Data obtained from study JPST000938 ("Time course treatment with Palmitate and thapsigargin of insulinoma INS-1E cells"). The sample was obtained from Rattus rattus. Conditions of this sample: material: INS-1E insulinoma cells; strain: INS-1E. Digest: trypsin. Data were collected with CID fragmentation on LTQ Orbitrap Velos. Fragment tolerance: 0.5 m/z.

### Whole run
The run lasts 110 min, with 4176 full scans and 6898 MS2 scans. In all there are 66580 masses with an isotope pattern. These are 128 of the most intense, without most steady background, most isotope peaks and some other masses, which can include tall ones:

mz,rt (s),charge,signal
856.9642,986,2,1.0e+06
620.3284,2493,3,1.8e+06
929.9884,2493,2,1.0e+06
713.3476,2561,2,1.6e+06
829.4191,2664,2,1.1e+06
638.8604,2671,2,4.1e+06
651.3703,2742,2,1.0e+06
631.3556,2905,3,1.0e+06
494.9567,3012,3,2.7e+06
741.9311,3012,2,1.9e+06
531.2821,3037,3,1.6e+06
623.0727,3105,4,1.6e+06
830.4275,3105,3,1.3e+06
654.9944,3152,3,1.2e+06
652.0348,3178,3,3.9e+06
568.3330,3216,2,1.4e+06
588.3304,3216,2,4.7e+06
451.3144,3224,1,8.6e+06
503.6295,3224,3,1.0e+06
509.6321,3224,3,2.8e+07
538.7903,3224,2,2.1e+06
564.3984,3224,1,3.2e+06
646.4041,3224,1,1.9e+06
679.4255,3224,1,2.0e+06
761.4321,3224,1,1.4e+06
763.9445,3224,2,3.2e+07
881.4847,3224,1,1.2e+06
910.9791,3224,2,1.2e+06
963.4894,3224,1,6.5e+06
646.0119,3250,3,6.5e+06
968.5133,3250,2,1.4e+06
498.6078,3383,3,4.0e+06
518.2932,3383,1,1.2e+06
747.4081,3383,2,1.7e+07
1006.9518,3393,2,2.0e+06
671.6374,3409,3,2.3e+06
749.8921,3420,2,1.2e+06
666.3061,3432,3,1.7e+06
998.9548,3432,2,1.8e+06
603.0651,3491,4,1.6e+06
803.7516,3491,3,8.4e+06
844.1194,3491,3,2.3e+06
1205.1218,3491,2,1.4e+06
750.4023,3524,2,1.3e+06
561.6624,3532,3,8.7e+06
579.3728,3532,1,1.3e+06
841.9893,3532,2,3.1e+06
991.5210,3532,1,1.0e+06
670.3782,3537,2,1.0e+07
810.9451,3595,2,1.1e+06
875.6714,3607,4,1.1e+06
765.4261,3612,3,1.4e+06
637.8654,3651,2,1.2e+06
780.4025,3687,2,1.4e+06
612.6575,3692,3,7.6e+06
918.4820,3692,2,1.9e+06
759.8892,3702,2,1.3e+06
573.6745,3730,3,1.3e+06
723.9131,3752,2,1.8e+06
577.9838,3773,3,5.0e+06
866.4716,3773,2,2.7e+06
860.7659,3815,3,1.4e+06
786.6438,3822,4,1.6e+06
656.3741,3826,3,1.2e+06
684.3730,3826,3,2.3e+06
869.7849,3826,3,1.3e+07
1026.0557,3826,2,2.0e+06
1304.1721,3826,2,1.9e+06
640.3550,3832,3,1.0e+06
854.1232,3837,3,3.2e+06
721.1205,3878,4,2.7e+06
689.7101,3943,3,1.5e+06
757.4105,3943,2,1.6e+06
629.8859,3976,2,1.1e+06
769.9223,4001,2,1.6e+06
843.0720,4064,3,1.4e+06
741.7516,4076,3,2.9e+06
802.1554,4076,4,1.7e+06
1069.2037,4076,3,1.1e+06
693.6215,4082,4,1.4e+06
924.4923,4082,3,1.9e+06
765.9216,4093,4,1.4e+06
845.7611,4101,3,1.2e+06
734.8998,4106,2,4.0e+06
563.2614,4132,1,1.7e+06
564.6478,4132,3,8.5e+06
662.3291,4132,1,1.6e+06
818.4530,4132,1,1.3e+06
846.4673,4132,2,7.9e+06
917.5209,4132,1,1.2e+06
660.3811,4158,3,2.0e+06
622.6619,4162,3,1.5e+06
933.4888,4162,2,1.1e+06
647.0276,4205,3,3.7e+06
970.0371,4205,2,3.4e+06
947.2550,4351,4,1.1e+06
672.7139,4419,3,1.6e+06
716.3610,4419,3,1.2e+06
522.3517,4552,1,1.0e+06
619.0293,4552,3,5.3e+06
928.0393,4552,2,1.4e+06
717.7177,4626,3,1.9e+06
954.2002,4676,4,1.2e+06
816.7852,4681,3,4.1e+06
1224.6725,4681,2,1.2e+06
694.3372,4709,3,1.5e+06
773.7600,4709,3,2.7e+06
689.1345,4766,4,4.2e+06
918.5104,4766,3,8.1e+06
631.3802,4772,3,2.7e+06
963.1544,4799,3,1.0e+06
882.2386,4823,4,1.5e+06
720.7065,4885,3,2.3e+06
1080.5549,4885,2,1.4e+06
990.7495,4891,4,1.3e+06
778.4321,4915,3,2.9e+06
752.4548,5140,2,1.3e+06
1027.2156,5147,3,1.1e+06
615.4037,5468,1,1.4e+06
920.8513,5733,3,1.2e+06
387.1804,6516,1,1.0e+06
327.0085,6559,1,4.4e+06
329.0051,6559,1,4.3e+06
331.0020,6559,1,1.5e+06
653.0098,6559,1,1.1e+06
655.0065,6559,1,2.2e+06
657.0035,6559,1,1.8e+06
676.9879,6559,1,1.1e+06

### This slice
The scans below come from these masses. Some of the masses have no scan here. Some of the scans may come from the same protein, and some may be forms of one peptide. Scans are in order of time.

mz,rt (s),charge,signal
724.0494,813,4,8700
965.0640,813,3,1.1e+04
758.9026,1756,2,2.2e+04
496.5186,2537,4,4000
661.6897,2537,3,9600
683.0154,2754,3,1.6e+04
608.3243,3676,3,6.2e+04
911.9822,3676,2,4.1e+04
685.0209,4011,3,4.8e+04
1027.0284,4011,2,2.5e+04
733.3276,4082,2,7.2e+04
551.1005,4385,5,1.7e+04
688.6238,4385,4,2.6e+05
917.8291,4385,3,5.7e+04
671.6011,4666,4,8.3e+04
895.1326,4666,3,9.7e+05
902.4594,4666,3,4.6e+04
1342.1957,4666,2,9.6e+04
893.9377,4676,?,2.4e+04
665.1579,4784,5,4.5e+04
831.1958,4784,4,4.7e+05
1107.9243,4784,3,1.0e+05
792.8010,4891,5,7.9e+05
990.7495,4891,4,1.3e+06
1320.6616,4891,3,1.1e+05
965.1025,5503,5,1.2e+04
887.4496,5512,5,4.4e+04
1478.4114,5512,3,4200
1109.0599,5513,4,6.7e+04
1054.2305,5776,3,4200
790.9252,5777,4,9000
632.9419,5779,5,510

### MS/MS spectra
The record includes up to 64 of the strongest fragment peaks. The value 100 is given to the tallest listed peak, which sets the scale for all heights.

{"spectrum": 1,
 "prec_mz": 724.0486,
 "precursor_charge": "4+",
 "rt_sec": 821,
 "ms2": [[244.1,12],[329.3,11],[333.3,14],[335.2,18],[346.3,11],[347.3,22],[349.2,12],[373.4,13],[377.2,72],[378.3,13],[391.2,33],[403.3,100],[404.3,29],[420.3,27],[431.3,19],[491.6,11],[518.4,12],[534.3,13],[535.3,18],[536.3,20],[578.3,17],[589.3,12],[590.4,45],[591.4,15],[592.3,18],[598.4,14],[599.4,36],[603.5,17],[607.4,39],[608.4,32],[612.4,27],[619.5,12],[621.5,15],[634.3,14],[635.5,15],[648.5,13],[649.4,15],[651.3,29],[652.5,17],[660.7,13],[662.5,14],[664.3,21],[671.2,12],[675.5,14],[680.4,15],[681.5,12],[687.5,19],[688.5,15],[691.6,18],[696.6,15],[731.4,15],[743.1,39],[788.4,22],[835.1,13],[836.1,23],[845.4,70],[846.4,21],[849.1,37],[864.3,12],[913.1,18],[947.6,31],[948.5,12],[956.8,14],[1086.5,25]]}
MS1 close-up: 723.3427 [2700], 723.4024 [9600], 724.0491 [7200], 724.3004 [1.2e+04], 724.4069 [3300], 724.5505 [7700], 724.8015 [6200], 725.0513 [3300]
Suggested sequence: (itraq8)-DC(cam)SSC(cam)GDHFNPDGASHGGPQDTDR 99%
Peak assignments:
- 391.2: y3
- 420.3: b1
- 535.3: y10++
- 599.4: y12++
- 612.4: b8++
- 634.3: y5
- 731.4: y6
- 743.1: b10++ or y21+++
- 788.4: y7
- 836.1: y16++
- 845.4: y8
- 846.4: y8 isotope
- 849.1: b12++
- 913.1: b14++
- 947.6: b15-H2O++
- 1086.5: b7

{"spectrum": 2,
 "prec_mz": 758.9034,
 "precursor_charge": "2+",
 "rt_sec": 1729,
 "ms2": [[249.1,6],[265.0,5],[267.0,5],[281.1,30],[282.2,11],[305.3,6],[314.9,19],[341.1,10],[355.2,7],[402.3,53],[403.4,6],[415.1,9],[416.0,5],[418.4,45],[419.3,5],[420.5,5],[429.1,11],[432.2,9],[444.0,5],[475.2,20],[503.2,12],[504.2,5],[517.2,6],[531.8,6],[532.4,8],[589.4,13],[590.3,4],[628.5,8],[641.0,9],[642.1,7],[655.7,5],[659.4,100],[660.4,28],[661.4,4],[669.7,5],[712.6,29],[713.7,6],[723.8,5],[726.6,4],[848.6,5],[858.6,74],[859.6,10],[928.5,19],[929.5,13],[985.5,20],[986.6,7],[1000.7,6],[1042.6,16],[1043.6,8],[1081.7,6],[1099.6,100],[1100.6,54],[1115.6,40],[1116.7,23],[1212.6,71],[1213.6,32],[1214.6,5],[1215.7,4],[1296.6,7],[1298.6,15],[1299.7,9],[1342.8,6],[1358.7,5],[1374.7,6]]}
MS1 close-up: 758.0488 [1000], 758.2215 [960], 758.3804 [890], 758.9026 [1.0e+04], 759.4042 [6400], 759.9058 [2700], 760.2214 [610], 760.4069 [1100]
Suggested sequence: (itraq8)-IGGGPGDAADVQR 99%
Peak assignments:
- 402.3: y3
- 403.4: y3 isotope
- 418.4: b1
- 419.3: b1 isotope
- 517.2: y4
- 532.4: b3
- 589.4: b4
- 590.3: b4 isotope
- 659.4: y6
- 660.4: y6 isotope
- 858.6: b7
- 859.6: b7 isotope
- 928.5: y9
- 985.5: y10
- 986.6: y10 isotope
- 1000.7: b9
- 1042.6: y11
- 1043.6: y11 isotope
- 1081.7: y12-H2O
- 1099.6: y12
- 1100.6: y12 isotope
- 1115.6: b10
- 1116.7: b10 isotope
- 1342.8: b12

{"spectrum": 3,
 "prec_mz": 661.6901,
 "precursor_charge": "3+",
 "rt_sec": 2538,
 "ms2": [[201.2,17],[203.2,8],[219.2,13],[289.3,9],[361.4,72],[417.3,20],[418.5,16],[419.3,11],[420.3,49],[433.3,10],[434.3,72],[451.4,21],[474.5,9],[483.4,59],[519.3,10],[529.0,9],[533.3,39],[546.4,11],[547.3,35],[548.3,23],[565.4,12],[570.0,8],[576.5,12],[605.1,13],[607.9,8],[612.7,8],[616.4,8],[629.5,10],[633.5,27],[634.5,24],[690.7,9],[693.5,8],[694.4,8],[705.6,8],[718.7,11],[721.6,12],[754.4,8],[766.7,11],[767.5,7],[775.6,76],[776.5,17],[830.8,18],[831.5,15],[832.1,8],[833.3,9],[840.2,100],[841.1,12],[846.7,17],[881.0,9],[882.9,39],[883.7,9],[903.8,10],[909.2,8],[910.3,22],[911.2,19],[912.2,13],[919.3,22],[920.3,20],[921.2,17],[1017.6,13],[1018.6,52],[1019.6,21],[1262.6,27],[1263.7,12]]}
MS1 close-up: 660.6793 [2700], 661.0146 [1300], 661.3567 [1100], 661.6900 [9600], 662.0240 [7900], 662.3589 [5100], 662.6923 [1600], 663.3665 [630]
Suggested sequence: (itraq8)-ELDIAGDEDNRK(itraq8) 98%
Peak assignments:
- 433.3: y1-H2O
- 434.3: b1
- 451.4: y1
- 483.4: y5++
- 519.3: a2
- 547.3: b2
- 565.4: b8-H2O++
- 605.1: y8++
- 721.6: y3
- 766.7: b11++ or y11-H2O++
- 775.6: y11++ or b4
- 846.7: b5
- 1018.6: b7
- 1019.6: b7 isotope
- 1262.6: b9
- 1263.7: b9 isotope

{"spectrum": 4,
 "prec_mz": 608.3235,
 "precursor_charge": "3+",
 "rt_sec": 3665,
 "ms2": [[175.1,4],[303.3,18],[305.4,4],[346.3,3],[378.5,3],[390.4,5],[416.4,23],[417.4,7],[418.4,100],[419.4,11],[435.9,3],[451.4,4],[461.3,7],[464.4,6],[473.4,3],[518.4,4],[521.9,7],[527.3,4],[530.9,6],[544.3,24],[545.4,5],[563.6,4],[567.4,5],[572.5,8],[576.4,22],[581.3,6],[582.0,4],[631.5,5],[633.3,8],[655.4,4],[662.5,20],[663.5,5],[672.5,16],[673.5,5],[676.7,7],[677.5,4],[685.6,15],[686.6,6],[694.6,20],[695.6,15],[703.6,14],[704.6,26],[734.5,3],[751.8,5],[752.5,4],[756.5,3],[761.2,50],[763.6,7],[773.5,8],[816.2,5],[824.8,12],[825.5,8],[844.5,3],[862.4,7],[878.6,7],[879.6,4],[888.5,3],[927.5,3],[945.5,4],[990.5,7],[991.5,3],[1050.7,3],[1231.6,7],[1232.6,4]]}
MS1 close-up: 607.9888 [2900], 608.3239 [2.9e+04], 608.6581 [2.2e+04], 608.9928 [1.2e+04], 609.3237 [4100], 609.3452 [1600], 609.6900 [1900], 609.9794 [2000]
Suggested sequence: (itraq8)-LPFTDGDTQQLQR 99%
Peak assignments:
- 175.1: y1
- 303.3: y2
- 390.4: a1
- 416.4: y3
- 417.4: y3 isotope
- 418.4: b1
- 419.4: b1 isotope
- 473.4: y8++
- 527.3: y4-NH3
- 530.9: y9++
- 544.3: y4
- 545.4: y4 isotope
- 567.4: b8-H2O++
- 572.5: y10-H2O++
- 576.4: b8++
- 581.3: y10++
- 662.5: b3
- 663.5: b3 isotope
- 672.5: y5
- 673.5: y5 isotope
- 694.6: y12-H2O++
- 703.6: y12++
- 704.6: b10++
- 761.2: b11++
- 763.6: b4
- 773.5: y6
- 824.8: b12++
- 878.6: b5
- 879.6: b5 isotope
- 888.5: y7
- 927.5: y8-H2O
- 945.5: y8
- 1050.7: b7

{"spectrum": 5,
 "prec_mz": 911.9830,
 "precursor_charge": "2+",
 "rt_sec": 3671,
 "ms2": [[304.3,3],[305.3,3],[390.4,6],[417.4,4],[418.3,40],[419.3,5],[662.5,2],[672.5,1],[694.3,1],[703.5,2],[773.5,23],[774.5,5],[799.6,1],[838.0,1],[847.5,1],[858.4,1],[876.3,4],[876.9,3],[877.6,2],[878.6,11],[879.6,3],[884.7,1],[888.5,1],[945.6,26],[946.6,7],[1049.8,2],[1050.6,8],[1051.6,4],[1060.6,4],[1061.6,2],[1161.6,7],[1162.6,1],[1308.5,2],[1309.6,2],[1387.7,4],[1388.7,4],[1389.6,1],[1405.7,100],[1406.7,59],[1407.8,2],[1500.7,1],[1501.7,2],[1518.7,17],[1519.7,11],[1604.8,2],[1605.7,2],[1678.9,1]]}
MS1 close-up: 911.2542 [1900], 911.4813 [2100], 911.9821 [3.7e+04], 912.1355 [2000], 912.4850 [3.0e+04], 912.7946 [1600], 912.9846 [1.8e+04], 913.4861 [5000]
Same neutral mass as scan 4, in a different charge state and at about the same time. Shared peaks include scan 4's b1, b3, b5, b7, y5, y6 and y8.
Suggested sequence: (itraq8)-LPFTDGDTQQLQR 99%
Peak assignments:
- 390.4: a1
- 418.3: b1
- 419.3: b1 isotope
- 662.5: b3
- 672.5: y5
- 773.5: y6
- 774.5: y6 isotope
- 878.6: b5
- 879.6: b5 isotope
- 945.6: y8
- 946.6: y8 isotope
- 1050.6: b7
- 1051.6: b7 isotope
- 1060.6: y9
- 1061.6: y9 isotope
- 1161.6: y10
- 1162.6: y10 isotope
- 1387.7: y12-H2O
- 1405.7: y12
- 1406.7: y12 isotope

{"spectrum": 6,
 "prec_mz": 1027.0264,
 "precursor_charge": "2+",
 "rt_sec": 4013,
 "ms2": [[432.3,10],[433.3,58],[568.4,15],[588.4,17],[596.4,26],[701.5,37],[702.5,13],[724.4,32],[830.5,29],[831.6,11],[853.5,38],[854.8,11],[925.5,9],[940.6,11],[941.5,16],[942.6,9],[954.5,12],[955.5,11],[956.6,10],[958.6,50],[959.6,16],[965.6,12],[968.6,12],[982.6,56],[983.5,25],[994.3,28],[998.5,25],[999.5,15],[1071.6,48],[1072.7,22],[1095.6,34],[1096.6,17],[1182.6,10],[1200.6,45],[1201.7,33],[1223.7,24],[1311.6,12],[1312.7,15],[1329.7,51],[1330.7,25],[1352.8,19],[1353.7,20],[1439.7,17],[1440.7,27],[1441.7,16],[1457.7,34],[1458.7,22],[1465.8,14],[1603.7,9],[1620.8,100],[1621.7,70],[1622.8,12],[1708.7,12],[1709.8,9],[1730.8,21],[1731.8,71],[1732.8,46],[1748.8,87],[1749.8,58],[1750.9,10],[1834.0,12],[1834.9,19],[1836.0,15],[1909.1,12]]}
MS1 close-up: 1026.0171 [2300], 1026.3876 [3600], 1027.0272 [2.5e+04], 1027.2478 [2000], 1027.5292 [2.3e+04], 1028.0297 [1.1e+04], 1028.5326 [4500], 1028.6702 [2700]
Suggested sequence: (itraq8)-QYQEEIQELNEVAR 99%
Peak assignments:
- 433.3: b1
- 568.4: a2
- 588.4: y5
- 596.4: b2
- 701.5: y6
- 702.5: y6 isotope
- 724.4: b3
- 830.5: y7
- 831.6: y7 isotope
- 853.5: b4
- 940.6: y8-H2O
- 941.5: y8-NH3
- 942.6: y8-NH3 isotope
- 954.5: a5
- 958.6: y8
- 959.6: y8 isotope
- 965.6: b5-NH3
- 982.6: b5
- 983.5: b5 isotope
- 1071.6: y9
- 1072.7: y9 isotope
- 1095.6: b6
- 1096.6: b6 isotope
- 1182.6: y10-H2O
- 1200.6: y10
- 1201.7: y10 isotope
- 1223.7: b7
- 1311.6: y11-H2O
- 1312.7: y11-NH3
- 1329.7: y11
- 1330.7: y11 isotope
- 1352.8: b8
- 1353.7: b8 isotope
- 1439.7: y12-H2O
- 1440.7: y12-NH3
- 1441.7: y12-NH3 isotope
- 1457.7: y12
- 1458.7: y12 isotope
- 1465.8: b9
- 1620.8: y13
- 1621.7: y13 isotope

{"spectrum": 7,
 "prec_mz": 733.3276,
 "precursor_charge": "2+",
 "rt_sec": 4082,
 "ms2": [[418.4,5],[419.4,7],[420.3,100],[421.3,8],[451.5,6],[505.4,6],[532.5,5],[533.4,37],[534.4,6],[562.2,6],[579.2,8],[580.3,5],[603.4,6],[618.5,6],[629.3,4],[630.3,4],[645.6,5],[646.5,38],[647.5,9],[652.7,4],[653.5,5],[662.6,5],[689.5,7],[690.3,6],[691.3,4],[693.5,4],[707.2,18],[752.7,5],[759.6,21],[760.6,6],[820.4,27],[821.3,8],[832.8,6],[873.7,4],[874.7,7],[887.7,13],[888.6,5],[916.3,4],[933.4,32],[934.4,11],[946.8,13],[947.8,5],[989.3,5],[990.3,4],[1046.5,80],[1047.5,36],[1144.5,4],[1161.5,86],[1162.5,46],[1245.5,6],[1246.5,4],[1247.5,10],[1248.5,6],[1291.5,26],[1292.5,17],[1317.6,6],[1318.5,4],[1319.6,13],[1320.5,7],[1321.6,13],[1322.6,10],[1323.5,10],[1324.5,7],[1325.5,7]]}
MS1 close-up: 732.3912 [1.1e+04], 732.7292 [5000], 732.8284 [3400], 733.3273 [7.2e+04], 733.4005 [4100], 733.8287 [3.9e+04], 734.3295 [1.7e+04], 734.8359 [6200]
Suggested sequence: not identified

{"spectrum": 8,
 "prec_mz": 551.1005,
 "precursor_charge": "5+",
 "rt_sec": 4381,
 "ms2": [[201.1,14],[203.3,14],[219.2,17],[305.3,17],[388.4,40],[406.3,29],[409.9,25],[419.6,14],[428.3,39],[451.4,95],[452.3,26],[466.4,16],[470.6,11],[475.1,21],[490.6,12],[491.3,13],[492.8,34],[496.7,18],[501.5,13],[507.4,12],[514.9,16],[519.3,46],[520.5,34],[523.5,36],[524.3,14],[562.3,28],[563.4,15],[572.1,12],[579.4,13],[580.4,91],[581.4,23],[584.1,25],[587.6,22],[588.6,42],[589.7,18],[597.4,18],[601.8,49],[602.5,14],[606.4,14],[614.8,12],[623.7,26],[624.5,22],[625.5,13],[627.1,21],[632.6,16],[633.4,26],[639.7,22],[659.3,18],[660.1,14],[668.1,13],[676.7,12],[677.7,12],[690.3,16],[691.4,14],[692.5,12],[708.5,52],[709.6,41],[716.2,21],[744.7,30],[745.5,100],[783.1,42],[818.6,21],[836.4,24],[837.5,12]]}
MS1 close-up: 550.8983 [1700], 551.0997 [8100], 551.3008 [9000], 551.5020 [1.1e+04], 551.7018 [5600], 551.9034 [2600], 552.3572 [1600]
Suggested sequence: (itraq8)-TLSDDLDEAAK(itraq8)EFQEK(itraq8) 99%
Peak assignments:
- 406.3: b1
- 428.3: y4++
- 451.4: y1
- 452.3: y1 isotope
- 492.8: y5++
- 519.3: b2
- 562.3: y2-H2O
- 580.4: y2
- 581.4: y2 isotope
- 588.6: b8-H2O++
- 597.4: b8++
- 601.8: y10+++
- 606.4: b3
- 708.5: y3
- 744.7: y7++
- 783.1: y15+++
- 836.4: b5

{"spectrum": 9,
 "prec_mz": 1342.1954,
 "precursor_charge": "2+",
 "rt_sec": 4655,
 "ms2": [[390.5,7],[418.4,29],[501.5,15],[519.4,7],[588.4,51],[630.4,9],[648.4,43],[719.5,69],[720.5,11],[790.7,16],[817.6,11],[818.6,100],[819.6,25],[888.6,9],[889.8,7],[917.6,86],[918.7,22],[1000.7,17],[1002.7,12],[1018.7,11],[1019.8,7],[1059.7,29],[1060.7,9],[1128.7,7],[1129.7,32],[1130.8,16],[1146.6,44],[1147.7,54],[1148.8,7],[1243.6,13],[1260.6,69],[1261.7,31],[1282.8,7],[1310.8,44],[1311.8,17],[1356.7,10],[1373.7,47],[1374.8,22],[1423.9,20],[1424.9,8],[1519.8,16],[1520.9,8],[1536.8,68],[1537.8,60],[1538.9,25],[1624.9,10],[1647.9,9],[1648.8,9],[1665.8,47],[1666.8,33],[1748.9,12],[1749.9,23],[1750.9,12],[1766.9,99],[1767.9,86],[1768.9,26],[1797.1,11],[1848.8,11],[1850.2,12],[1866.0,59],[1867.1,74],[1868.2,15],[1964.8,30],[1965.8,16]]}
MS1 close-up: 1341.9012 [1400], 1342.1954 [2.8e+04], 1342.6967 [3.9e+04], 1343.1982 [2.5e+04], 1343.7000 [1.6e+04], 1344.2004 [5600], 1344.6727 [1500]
Suggested sequence: (itraq8)-LTEAVVTEYLNSGNANDAVSGVR 99%
Peak assignments:
- 390.5: a1
- 418.4: b1 or y4
- 501.5: b2-H2O
- 519.4: b2
- 588.4: y6
- 630.4: b3-H2O
- 648.4: b3
- 719.5: b4
- 720.5: b4 isotope
- 790.7: a5
- 817.6: y8
- 818.6: b5
- 819.6: b5 isotope
- 888.6: y9
- 917.6: b6
- 918.7: b6 isotope
- 1000.7: b7-H2O
- 1002.7: y10
- 1018.7: b7
- 1019.8: b7 isotope
- 1059.7: y11
- 1060.7: y11 isotope
- 1128.7: y12-H2O
- 1129.7: b8-H2O
- 1130.8: b8-H2O isotope
- 1146.6: y12
- 1147.7: b8
- 1148.8: b8 isotope
- 1243.6: y13-NH3
- 1260.6: y13
- 1261.7: y13 isotope
- 1282.8: a9
- 1310.8: b9
- 1311.8: b9 isotope
- 1356.7: y14-NH3
- 1373.7: y14
- 1374.8: y14 isotope
- 1423.9: b10
- 1424.9: b10 isotope
- 1519.8: b11-H2O or y15-NH3
- 1536.8: y15
- 1537.8: y15 isotope
- 1624.9: b12
- 1647.9: y16-H2O
- 1665.8: y16
- 1666.8: y16 isotope
- 1748.9: y17-H2O
- 1749.9: y17-NH3
- 1750.9: y17-NH3 isotope
- 1766.9: y17
- 1767.9: y17 isotope
- 1866.0: y18
- 1867.1: b15
- 1868.2: b15 isotope

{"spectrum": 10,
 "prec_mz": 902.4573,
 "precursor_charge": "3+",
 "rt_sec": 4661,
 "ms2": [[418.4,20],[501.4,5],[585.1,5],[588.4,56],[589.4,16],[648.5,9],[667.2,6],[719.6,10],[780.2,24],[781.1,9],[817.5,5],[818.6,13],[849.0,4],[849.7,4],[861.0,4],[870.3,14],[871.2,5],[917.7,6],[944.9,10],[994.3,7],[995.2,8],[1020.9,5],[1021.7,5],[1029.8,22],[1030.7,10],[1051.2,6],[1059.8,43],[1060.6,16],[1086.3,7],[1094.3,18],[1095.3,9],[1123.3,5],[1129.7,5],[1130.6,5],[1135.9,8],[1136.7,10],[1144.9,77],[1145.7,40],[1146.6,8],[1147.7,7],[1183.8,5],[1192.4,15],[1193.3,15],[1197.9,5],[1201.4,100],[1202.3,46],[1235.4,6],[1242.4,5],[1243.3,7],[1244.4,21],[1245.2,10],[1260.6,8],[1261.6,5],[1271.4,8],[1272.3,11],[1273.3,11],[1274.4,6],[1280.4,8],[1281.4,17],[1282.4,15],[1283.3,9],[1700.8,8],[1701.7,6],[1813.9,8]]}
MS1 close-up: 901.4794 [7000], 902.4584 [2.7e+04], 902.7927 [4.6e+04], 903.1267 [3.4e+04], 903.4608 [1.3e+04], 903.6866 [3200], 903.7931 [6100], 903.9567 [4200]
Suggested sequence: unknown

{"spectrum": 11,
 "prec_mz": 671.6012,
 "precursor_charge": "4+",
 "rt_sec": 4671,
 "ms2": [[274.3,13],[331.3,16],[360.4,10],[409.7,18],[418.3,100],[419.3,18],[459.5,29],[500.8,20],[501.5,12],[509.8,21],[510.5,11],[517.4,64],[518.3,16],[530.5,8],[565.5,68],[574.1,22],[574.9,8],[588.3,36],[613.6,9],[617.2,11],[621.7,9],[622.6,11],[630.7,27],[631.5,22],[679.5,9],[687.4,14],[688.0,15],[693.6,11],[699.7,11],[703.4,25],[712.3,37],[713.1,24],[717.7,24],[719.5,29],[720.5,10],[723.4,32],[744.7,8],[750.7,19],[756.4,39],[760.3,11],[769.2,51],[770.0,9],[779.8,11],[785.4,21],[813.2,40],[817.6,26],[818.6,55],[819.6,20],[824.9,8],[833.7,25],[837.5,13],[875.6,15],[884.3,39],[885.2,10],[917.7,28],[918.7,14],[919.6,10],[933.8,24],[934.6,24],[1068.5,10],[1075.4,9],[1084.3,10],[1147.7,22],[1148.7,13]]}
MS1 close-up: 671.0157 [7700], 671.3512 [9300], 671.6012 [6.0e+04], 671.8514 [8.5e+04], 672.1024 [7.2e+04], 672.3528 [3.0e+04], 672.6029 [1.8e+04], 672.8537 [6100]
Same neutral mass as scan 9, at another charge and at about the same time. Recurring here: scan 9's b4, b5, b6, b8, y6 and y8.
Suggested sequence: (itraq8)-LTEAVVTEYLNSGNANDAVSGVR 99%
Peak assignments:
- 274.3: y2
- 331.3: y3
- 418.3: y4 or b1
- 517.4: y5
- 518.3: y5 isotope
- 530.5: y11++
- 574.1: y12++
- 588.3: y6
- 687.4: y14++
- 703.4: y7
- 719.5: b4
- 720.5: b4 isotope
- 769.2: y15++
- 813.2: b12++
- 817.6: y8
- 818.6: b5
- 819.6: b5 isotope
- 833.7: y16++
- 884.3: y17++
- 917.7: b6
- 918.7: b6 isotope
- 933.8: y18++ or b15++
- 1084.3: b18++
- 1147.7: b8
- 1148.7: b8 isotope

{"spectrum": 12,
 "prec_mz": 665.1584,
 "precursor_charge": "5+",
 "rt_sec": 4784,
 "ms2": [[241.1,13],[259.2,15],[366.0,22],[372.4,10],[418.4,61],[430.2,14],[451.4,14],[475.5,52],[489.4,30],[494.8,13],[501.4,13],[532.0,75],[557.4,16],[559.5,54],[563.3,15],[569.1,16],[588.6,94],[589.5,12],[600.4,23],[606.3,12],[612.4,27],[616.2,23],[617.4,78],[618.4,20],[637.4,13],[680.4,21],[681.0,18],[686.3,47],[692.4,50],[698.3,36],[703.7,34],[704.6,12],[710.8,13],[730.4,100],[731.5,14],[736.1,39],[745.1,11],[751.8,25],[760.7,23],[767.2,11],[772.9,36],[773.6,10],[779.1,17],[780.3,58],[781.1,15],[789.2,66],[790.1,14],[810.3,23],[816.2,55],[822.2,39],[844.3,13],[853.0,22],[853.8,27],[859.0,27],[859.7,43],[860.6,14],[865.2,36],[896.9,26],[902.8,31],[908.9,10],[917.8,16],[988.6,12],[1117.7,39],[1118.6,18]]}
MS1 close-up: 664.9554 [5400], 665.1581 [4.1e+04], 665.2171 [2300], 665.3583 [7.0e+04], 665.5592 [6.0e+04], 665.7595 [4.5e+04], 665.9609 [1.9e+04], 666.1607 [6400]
Suggested sequence: (itraq8)-IAQLEEELEEEQGNTELINDRLK(itraq8) 99%
Peak assignments:
- 418.4: b1
- 451.4: y1
- 475.5: y5++
- 489.4: b2
- 532.0: y6++
- 588.6: y7++
- 600.4: b3-NH3
- 612.4: y13+++
- 617.4: b3
- 618.4: b3 isotope
- 698.3: y15+++
- 703.7: y9++
- 736.1: y16+++
- 760.7: y10++
- 779.1: y17+++
- 789.2: y11++
- 822.2: y18+++
- 853.0: y12++
- 859.7: b5
- 860.6: b5 isotope
- 865.2: y19+++
- 902.8: y20+++
- 917.8: y13++
- 988.6: b6
- 1117.7: b7
- 1118.6: b7 isotope

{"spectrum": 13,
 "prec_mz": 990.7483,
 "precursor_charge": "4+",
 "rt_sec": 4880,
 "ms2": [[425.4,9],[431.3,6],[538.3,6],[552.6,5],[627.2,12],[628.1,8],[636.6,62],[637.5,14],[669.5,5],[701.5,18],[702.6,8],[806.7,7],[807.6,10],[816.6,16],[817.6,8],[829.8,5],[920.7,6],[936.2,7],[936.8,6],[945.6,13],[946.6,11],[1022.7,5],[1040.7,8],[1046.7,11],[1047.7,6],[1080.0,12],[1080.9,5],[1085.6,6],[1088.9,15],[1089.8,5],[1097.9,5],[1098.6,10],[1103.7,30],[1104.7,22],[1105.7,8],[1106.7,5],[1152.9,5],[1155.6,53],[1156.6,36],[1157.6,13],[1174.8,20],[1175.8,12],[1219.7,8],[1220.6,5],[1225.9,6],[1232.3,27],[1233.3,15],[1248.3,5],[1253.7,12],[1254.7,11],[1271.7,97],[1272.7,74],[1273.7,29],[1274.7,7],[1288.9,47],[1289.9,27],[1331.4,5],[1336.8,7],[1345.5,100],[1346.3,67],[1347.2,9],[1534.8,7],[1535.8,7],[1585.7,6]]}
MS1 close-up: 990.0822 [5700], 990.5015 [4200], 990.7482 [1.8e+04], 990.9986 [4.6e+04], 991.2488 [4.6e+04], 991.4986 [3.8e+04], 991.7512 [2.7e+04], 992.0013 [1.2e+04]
Suggested sequence: (ac)-SAIQNLHSFDPFADASK(itraq8)GDDLLPAGTEDYIHIR 99%
Peak assignments:
- 425.4: y3
- 627.2: b11++
- 636.6: y11++
- 669.5: b6
- 701.5: y5
- 702.6: y5 isotope
- 816.6: y6
- 817.6: y6 isotope
- 945.6: y7
- 1022.7: b9-H2O
- 1040.7: b9
- 1046.7: y8
- 1047.7: y8 isotope
- 1085.6: y9-H2O
- 1088.9: b17++
- 1103.7: y9
- 1104.7: y9 isotope
- 1152.9: y18++
- 1155.6: b10
- 1156.6: b10 isotope
- 1174.8: b19++ or y10
- 1232.3: b20++
- 1253.7: y11-H2O
- 1271.7: y11
- 1272.7: y11 isotope
- 1288.9: b21++
- 1345.5: b22++
- 1585.7: b14

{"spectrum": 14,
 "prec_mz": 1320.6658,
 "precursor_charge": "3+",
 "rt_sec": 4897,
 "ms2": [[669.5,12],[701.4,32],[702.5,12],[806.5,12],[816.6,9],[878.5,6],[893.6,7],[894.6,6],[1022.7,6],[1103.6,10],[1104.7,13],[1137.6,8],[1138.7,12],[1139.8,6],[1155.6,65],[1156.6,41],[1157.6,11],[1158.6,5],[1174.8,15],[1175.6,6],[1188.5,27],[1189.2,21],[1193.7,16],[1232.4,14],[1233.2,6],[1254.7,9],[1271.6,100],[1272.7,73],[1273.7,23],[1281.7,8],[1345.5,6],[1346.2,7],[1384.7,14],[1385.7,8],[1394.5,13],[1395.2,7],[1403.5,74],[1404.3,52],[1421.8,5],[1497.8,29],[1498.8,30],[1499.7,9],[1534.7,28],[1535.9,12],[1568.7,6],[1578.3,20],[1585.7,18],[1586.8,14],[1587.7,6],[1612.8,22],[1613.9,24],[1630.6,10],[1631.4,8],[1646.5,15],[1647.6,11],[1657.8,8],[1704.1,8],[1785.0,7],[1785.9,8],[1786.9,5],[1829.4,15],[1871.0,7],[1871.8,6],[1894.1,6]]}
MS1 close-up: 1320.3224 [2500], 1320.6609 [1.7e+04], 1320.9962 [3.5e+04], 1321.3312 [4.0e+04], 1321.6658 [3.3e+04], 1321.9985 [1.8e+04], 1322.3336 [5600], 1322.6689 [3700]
The same neutral mass as scan 13, in a different charge state and at about the same time. Shared peaks include scan 13's b6, b10, b14, b20++, y5, y9 and y11.
Suggested sequence: (ac)-SAIQNLHSFDPFADASK(itraq8)GDDLLPAGTEDYIHIR 90%
Peak assignments:
- 669.5: b6
- 701.4: y5
- 702.5: y5 isotope
- 806.5: b7
- 1022.7: b9-H2O
- 1103.6: y9
- 1137.6: b10-H2O
- 1155.6: b10
- 1156.6: b10 isotope
- 1174.8: b19++
- 1188.5: y19++
- 1232.4: b20++
- 1254.7: y11-NH3
- 1271.6: y11
- 1272.7: y11 isotope
- 1384.7: y12
- 1385.7: y12 isotope
- 1403.5: y23++
- 1497.8: y13
- 1534.7: y25++
- 1578.3: y26++
- 1585.7: b14
- 1586.8: b14 isotope
- 1612.8: y14
- 1613.9: y14 isotope
- 1630.6: b28++
- 1646.5: y27++
- 1785.0: y16
- 1785.9: y16 isotope

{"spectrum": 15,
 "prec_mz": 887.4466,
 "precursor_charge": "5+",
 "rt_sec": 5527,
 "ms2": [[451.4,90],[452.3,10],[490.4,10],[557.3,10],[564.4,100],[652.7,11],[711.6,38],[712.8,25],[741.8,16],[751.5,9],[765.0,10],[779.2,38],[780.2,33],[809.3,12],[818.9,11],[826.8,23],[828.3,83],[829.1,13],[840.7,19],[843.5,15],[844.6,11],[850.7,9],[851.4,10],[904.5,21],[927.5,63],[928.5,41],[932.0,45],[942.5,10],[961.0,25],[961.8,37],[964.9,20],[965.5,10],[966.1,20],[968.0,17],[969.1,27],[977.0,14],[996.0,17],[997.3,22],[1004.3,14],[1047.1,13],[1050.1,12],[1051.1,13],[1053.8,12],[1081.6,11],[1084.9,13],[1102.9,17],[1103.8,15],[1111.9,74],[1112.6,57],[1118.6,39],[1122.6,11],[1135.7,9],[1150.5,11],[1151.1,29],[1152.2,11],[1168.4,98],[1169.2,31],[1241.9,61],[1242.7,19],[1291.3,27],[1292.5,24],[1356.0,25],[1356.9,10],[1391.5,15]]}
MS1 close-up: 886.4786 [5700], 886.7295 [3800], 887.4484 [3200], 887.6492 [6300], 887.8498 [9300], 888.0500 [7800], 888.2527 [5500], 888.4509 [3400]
Suggested sequence: (itraq8)-ATPPQIVNGDHYC(cam)GDYELFVEAVEQNTLQEFLK(itraq8) 99%
Peak assignments:
- 451.4: y1
- 452.3: y1 isotope
- 564.4: y2
- 711.6: y3
- 840.7: y4
- 965.5: b15++
- 1047.1: b16++
- 1050.1: y15++
- 1081.6: y6
- 1111.9: b17++
- 1168.4: b18++
- 1241.9: b19++
- 1291.3: b20++
- 1356.0: b21++
- 1391.5: b22++

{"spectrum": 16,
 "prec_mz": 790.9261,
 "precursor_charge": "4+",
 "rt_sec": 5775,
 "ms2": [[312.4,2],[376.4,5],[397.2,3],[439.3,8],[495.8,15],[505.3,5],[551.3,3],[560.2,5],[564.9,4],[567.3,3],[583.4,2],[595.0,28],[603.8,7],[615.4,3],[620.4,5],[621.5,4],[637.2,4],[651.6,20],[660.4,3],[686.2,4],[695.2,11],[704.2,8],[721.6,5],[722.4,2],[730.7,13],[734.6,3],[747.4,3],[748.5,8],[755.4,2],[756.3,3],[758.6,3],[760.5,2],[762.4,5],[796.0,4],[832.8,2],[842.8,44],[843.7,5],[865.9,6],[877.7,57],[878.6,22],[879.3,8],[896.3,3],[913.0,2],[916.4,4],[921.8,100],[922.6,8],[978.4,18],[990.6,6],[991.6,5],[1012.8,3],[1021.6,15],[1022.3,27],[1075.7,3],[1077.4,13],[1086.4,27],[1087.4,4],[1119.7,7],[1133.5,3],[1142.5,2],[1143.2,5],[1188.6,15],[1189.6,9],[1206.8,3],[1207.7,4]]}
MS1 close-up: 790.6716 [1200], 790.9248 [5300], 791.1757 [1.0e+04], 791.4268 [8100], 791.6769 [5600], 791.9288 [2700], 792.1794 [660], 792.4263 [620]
Suggested sequence: (itraq8)-AEDQELESLSAIEAELEK(itraq8)VAHQL 99%
Peak assignments:
- 376.4: b1
- 397.2: y3
- 439.3: b5++
- 495.8: b6++
- 505.3: b2
- 567.3: y5
- 620.4: b3
- 704.2: b10++
- 730.7: b11-H2O++
- 748.5: b4
- 796.0: b12++
- 842.8: y12++
- 877.7: b5
- 878.6: b5 isotope
- 921.8: y14++
- 978.4: y15++
- 990.6: b6
- 991.6: b6 isotope
- 1021.6: y16++
- 1077.4: y17-H2O++
- 1086.4: y17++
- 1119.7: b7
- 1188.6: b8-H2O
- 1189.6: b8-H2O isotope
- 1206.8: b8

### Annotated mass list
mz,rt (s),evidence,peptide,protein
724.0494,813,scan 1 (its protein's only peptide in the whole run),(itraq8)-DC(cam)SSC(cam)GDHFNPDGASHGGPQDTDR,Ccs (rests on one peptide)
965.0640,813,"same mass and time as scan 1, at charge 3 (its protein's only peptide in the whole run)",(itraq8)-DC(cam)SSC(cam)GDHFNPDGASHGGPQDTDR,Ccs (rests on one peptide)
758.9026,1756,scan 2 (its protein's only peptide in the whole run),(itraq8)-IGGGPGDAADVQR,Rps6kb2 (rests on one peptide)
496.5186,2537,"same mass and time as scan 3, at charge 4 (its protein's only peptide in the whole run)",(itraq8)-ELDIAGDEDNRK(itraq8),Sh3bgr (rests on one peptide)
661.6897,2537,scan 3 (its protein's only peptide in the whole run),(itraq8)-ELDIAGDEDNRK(itraq8),Sh3bgr (rests on one peptide)
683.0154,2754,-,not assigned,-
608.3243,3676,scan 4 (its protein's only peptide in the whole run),(itraq8)-LPFTDGDTQQLQR,Rap1gap2 (rests on one peptide)
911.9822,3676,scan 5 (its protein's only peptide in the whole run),(itraq8)-LPFTDGDTQQLQR,Rap1gap2 (rests on one peptide)
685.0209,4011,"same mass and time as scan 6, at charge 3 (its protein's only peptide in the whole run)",(itraq8)-QYQEEIQELNEVAR,Fgfr1op2 (rests on one peptide)
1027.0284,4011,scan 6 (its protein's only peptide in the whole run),(itraq8)-QYQEEIQELNEVAR,Fgfr1op2 (rests on one peptide)
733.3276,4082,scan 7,not assigned,-
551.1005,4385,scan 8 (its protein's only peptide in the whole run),(itraq8)-TLSDDLDEAAK(itraq8)EFQEK(itraq8),Nat10 (rests on one peptide)
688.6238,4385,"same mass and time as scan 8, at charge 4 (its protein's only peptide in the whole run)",(itraq8)-TLSDDLDEAAK(itraq8)EFQEK(itraq8),Nat10 (rests on one peptide)
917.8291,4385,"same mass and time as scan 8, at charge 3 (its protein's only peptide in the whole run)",(itraq8)-TLSDDLDEAAK(itraq8)EFQEK(itraq8),Nat10 (rests on one peptide)
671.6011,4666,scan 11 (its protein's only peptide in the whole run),(itraq8)-LTEAVVTEYLNSGNANDAVSGVR,Eif4g2 (rests on one peptide)
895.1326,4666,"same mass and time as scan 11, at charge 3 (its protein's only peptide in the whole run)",(itraq8)-LTEAVVTEYLNSGNANDAVSGVR,Eif4g2 (rests on one peptide)
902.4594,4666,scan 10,not assigned,-
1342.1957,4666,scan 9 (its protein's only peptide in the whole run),(itraq8)-LTEAVVTEYLNSGNANDAVSGVR,Eif4g2 (rests on one peptide)
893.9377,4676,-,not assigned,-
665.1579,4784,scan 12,(itraq8)-IAQLEEELEEEQGNTELINDRLK(itraq8),a variant or close relative of Myh9
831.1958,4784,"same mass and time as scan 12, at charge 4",(itraq8)-IAQLEEELEEEQGNTELINDRLK(itraq8),a variant or close relative of Myh9
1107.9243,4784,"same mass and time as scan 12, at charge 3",(itraq8)-IAQLEEELEEEQGNTELINDRLK(itraq8),a variant or close relative of Myh9
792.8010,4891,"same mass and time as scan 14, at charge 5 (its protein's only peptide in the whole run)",(ac)-SAIQNLHSFDPFADASK(itraq8)GDDLLPAGTEDYIHIR,Eif1 (rests on one peptide)
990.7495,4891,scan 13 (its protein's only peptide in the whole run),(ac)-SAIQNLHSFDPFADASK(itraq8)GDDLLPAGTEDYIHIR,Eif1 (rests on one peptide)
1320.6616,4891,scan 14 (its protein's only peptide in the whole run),(ac)-SAIQNLHSFDPFADASK(itraq8)GDDLLPAGTEDYIHIR,Eif1 (rests on one peptide)
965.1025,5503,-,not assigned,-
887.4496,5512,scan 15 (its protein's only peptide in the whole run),(itraq8)-ATPPQIVNGDHYC(cam)GDYELFVEAVEQNTLQEFLK(itraq8),Sh3bgrl3 (rests on one peptide)
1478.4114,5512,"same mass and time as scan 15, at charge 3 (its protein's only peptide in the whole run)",(itraq8)-ATPPQIVNGDHYC(cam)GDYELFVEAVEQNTLQEFLK(itraq8),Sh3bgrl3 (rests on one peptide)
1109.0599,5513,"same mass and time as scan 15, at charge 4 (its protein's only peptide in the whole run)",(itraq8)-ATPPQIVNGDHYC(cam)GDYELFVEAVEQNTLQEFLK(itraq8),Sh3bgrl3 (rests on one peptide)
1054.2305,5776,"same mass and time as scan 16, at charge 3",(itraq8)-AEDQELESLSAIEAELEK(itraq8)VAHQL,Chga
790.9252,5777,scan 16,(itraq8)-AEDQELESLSAIEAELEK(itraq8)VAHQL,Chga
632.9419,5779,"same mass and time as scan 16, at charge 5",(itraq8)-AEDQELESLSAIEAELEK(itraq8)VAHQL,Chga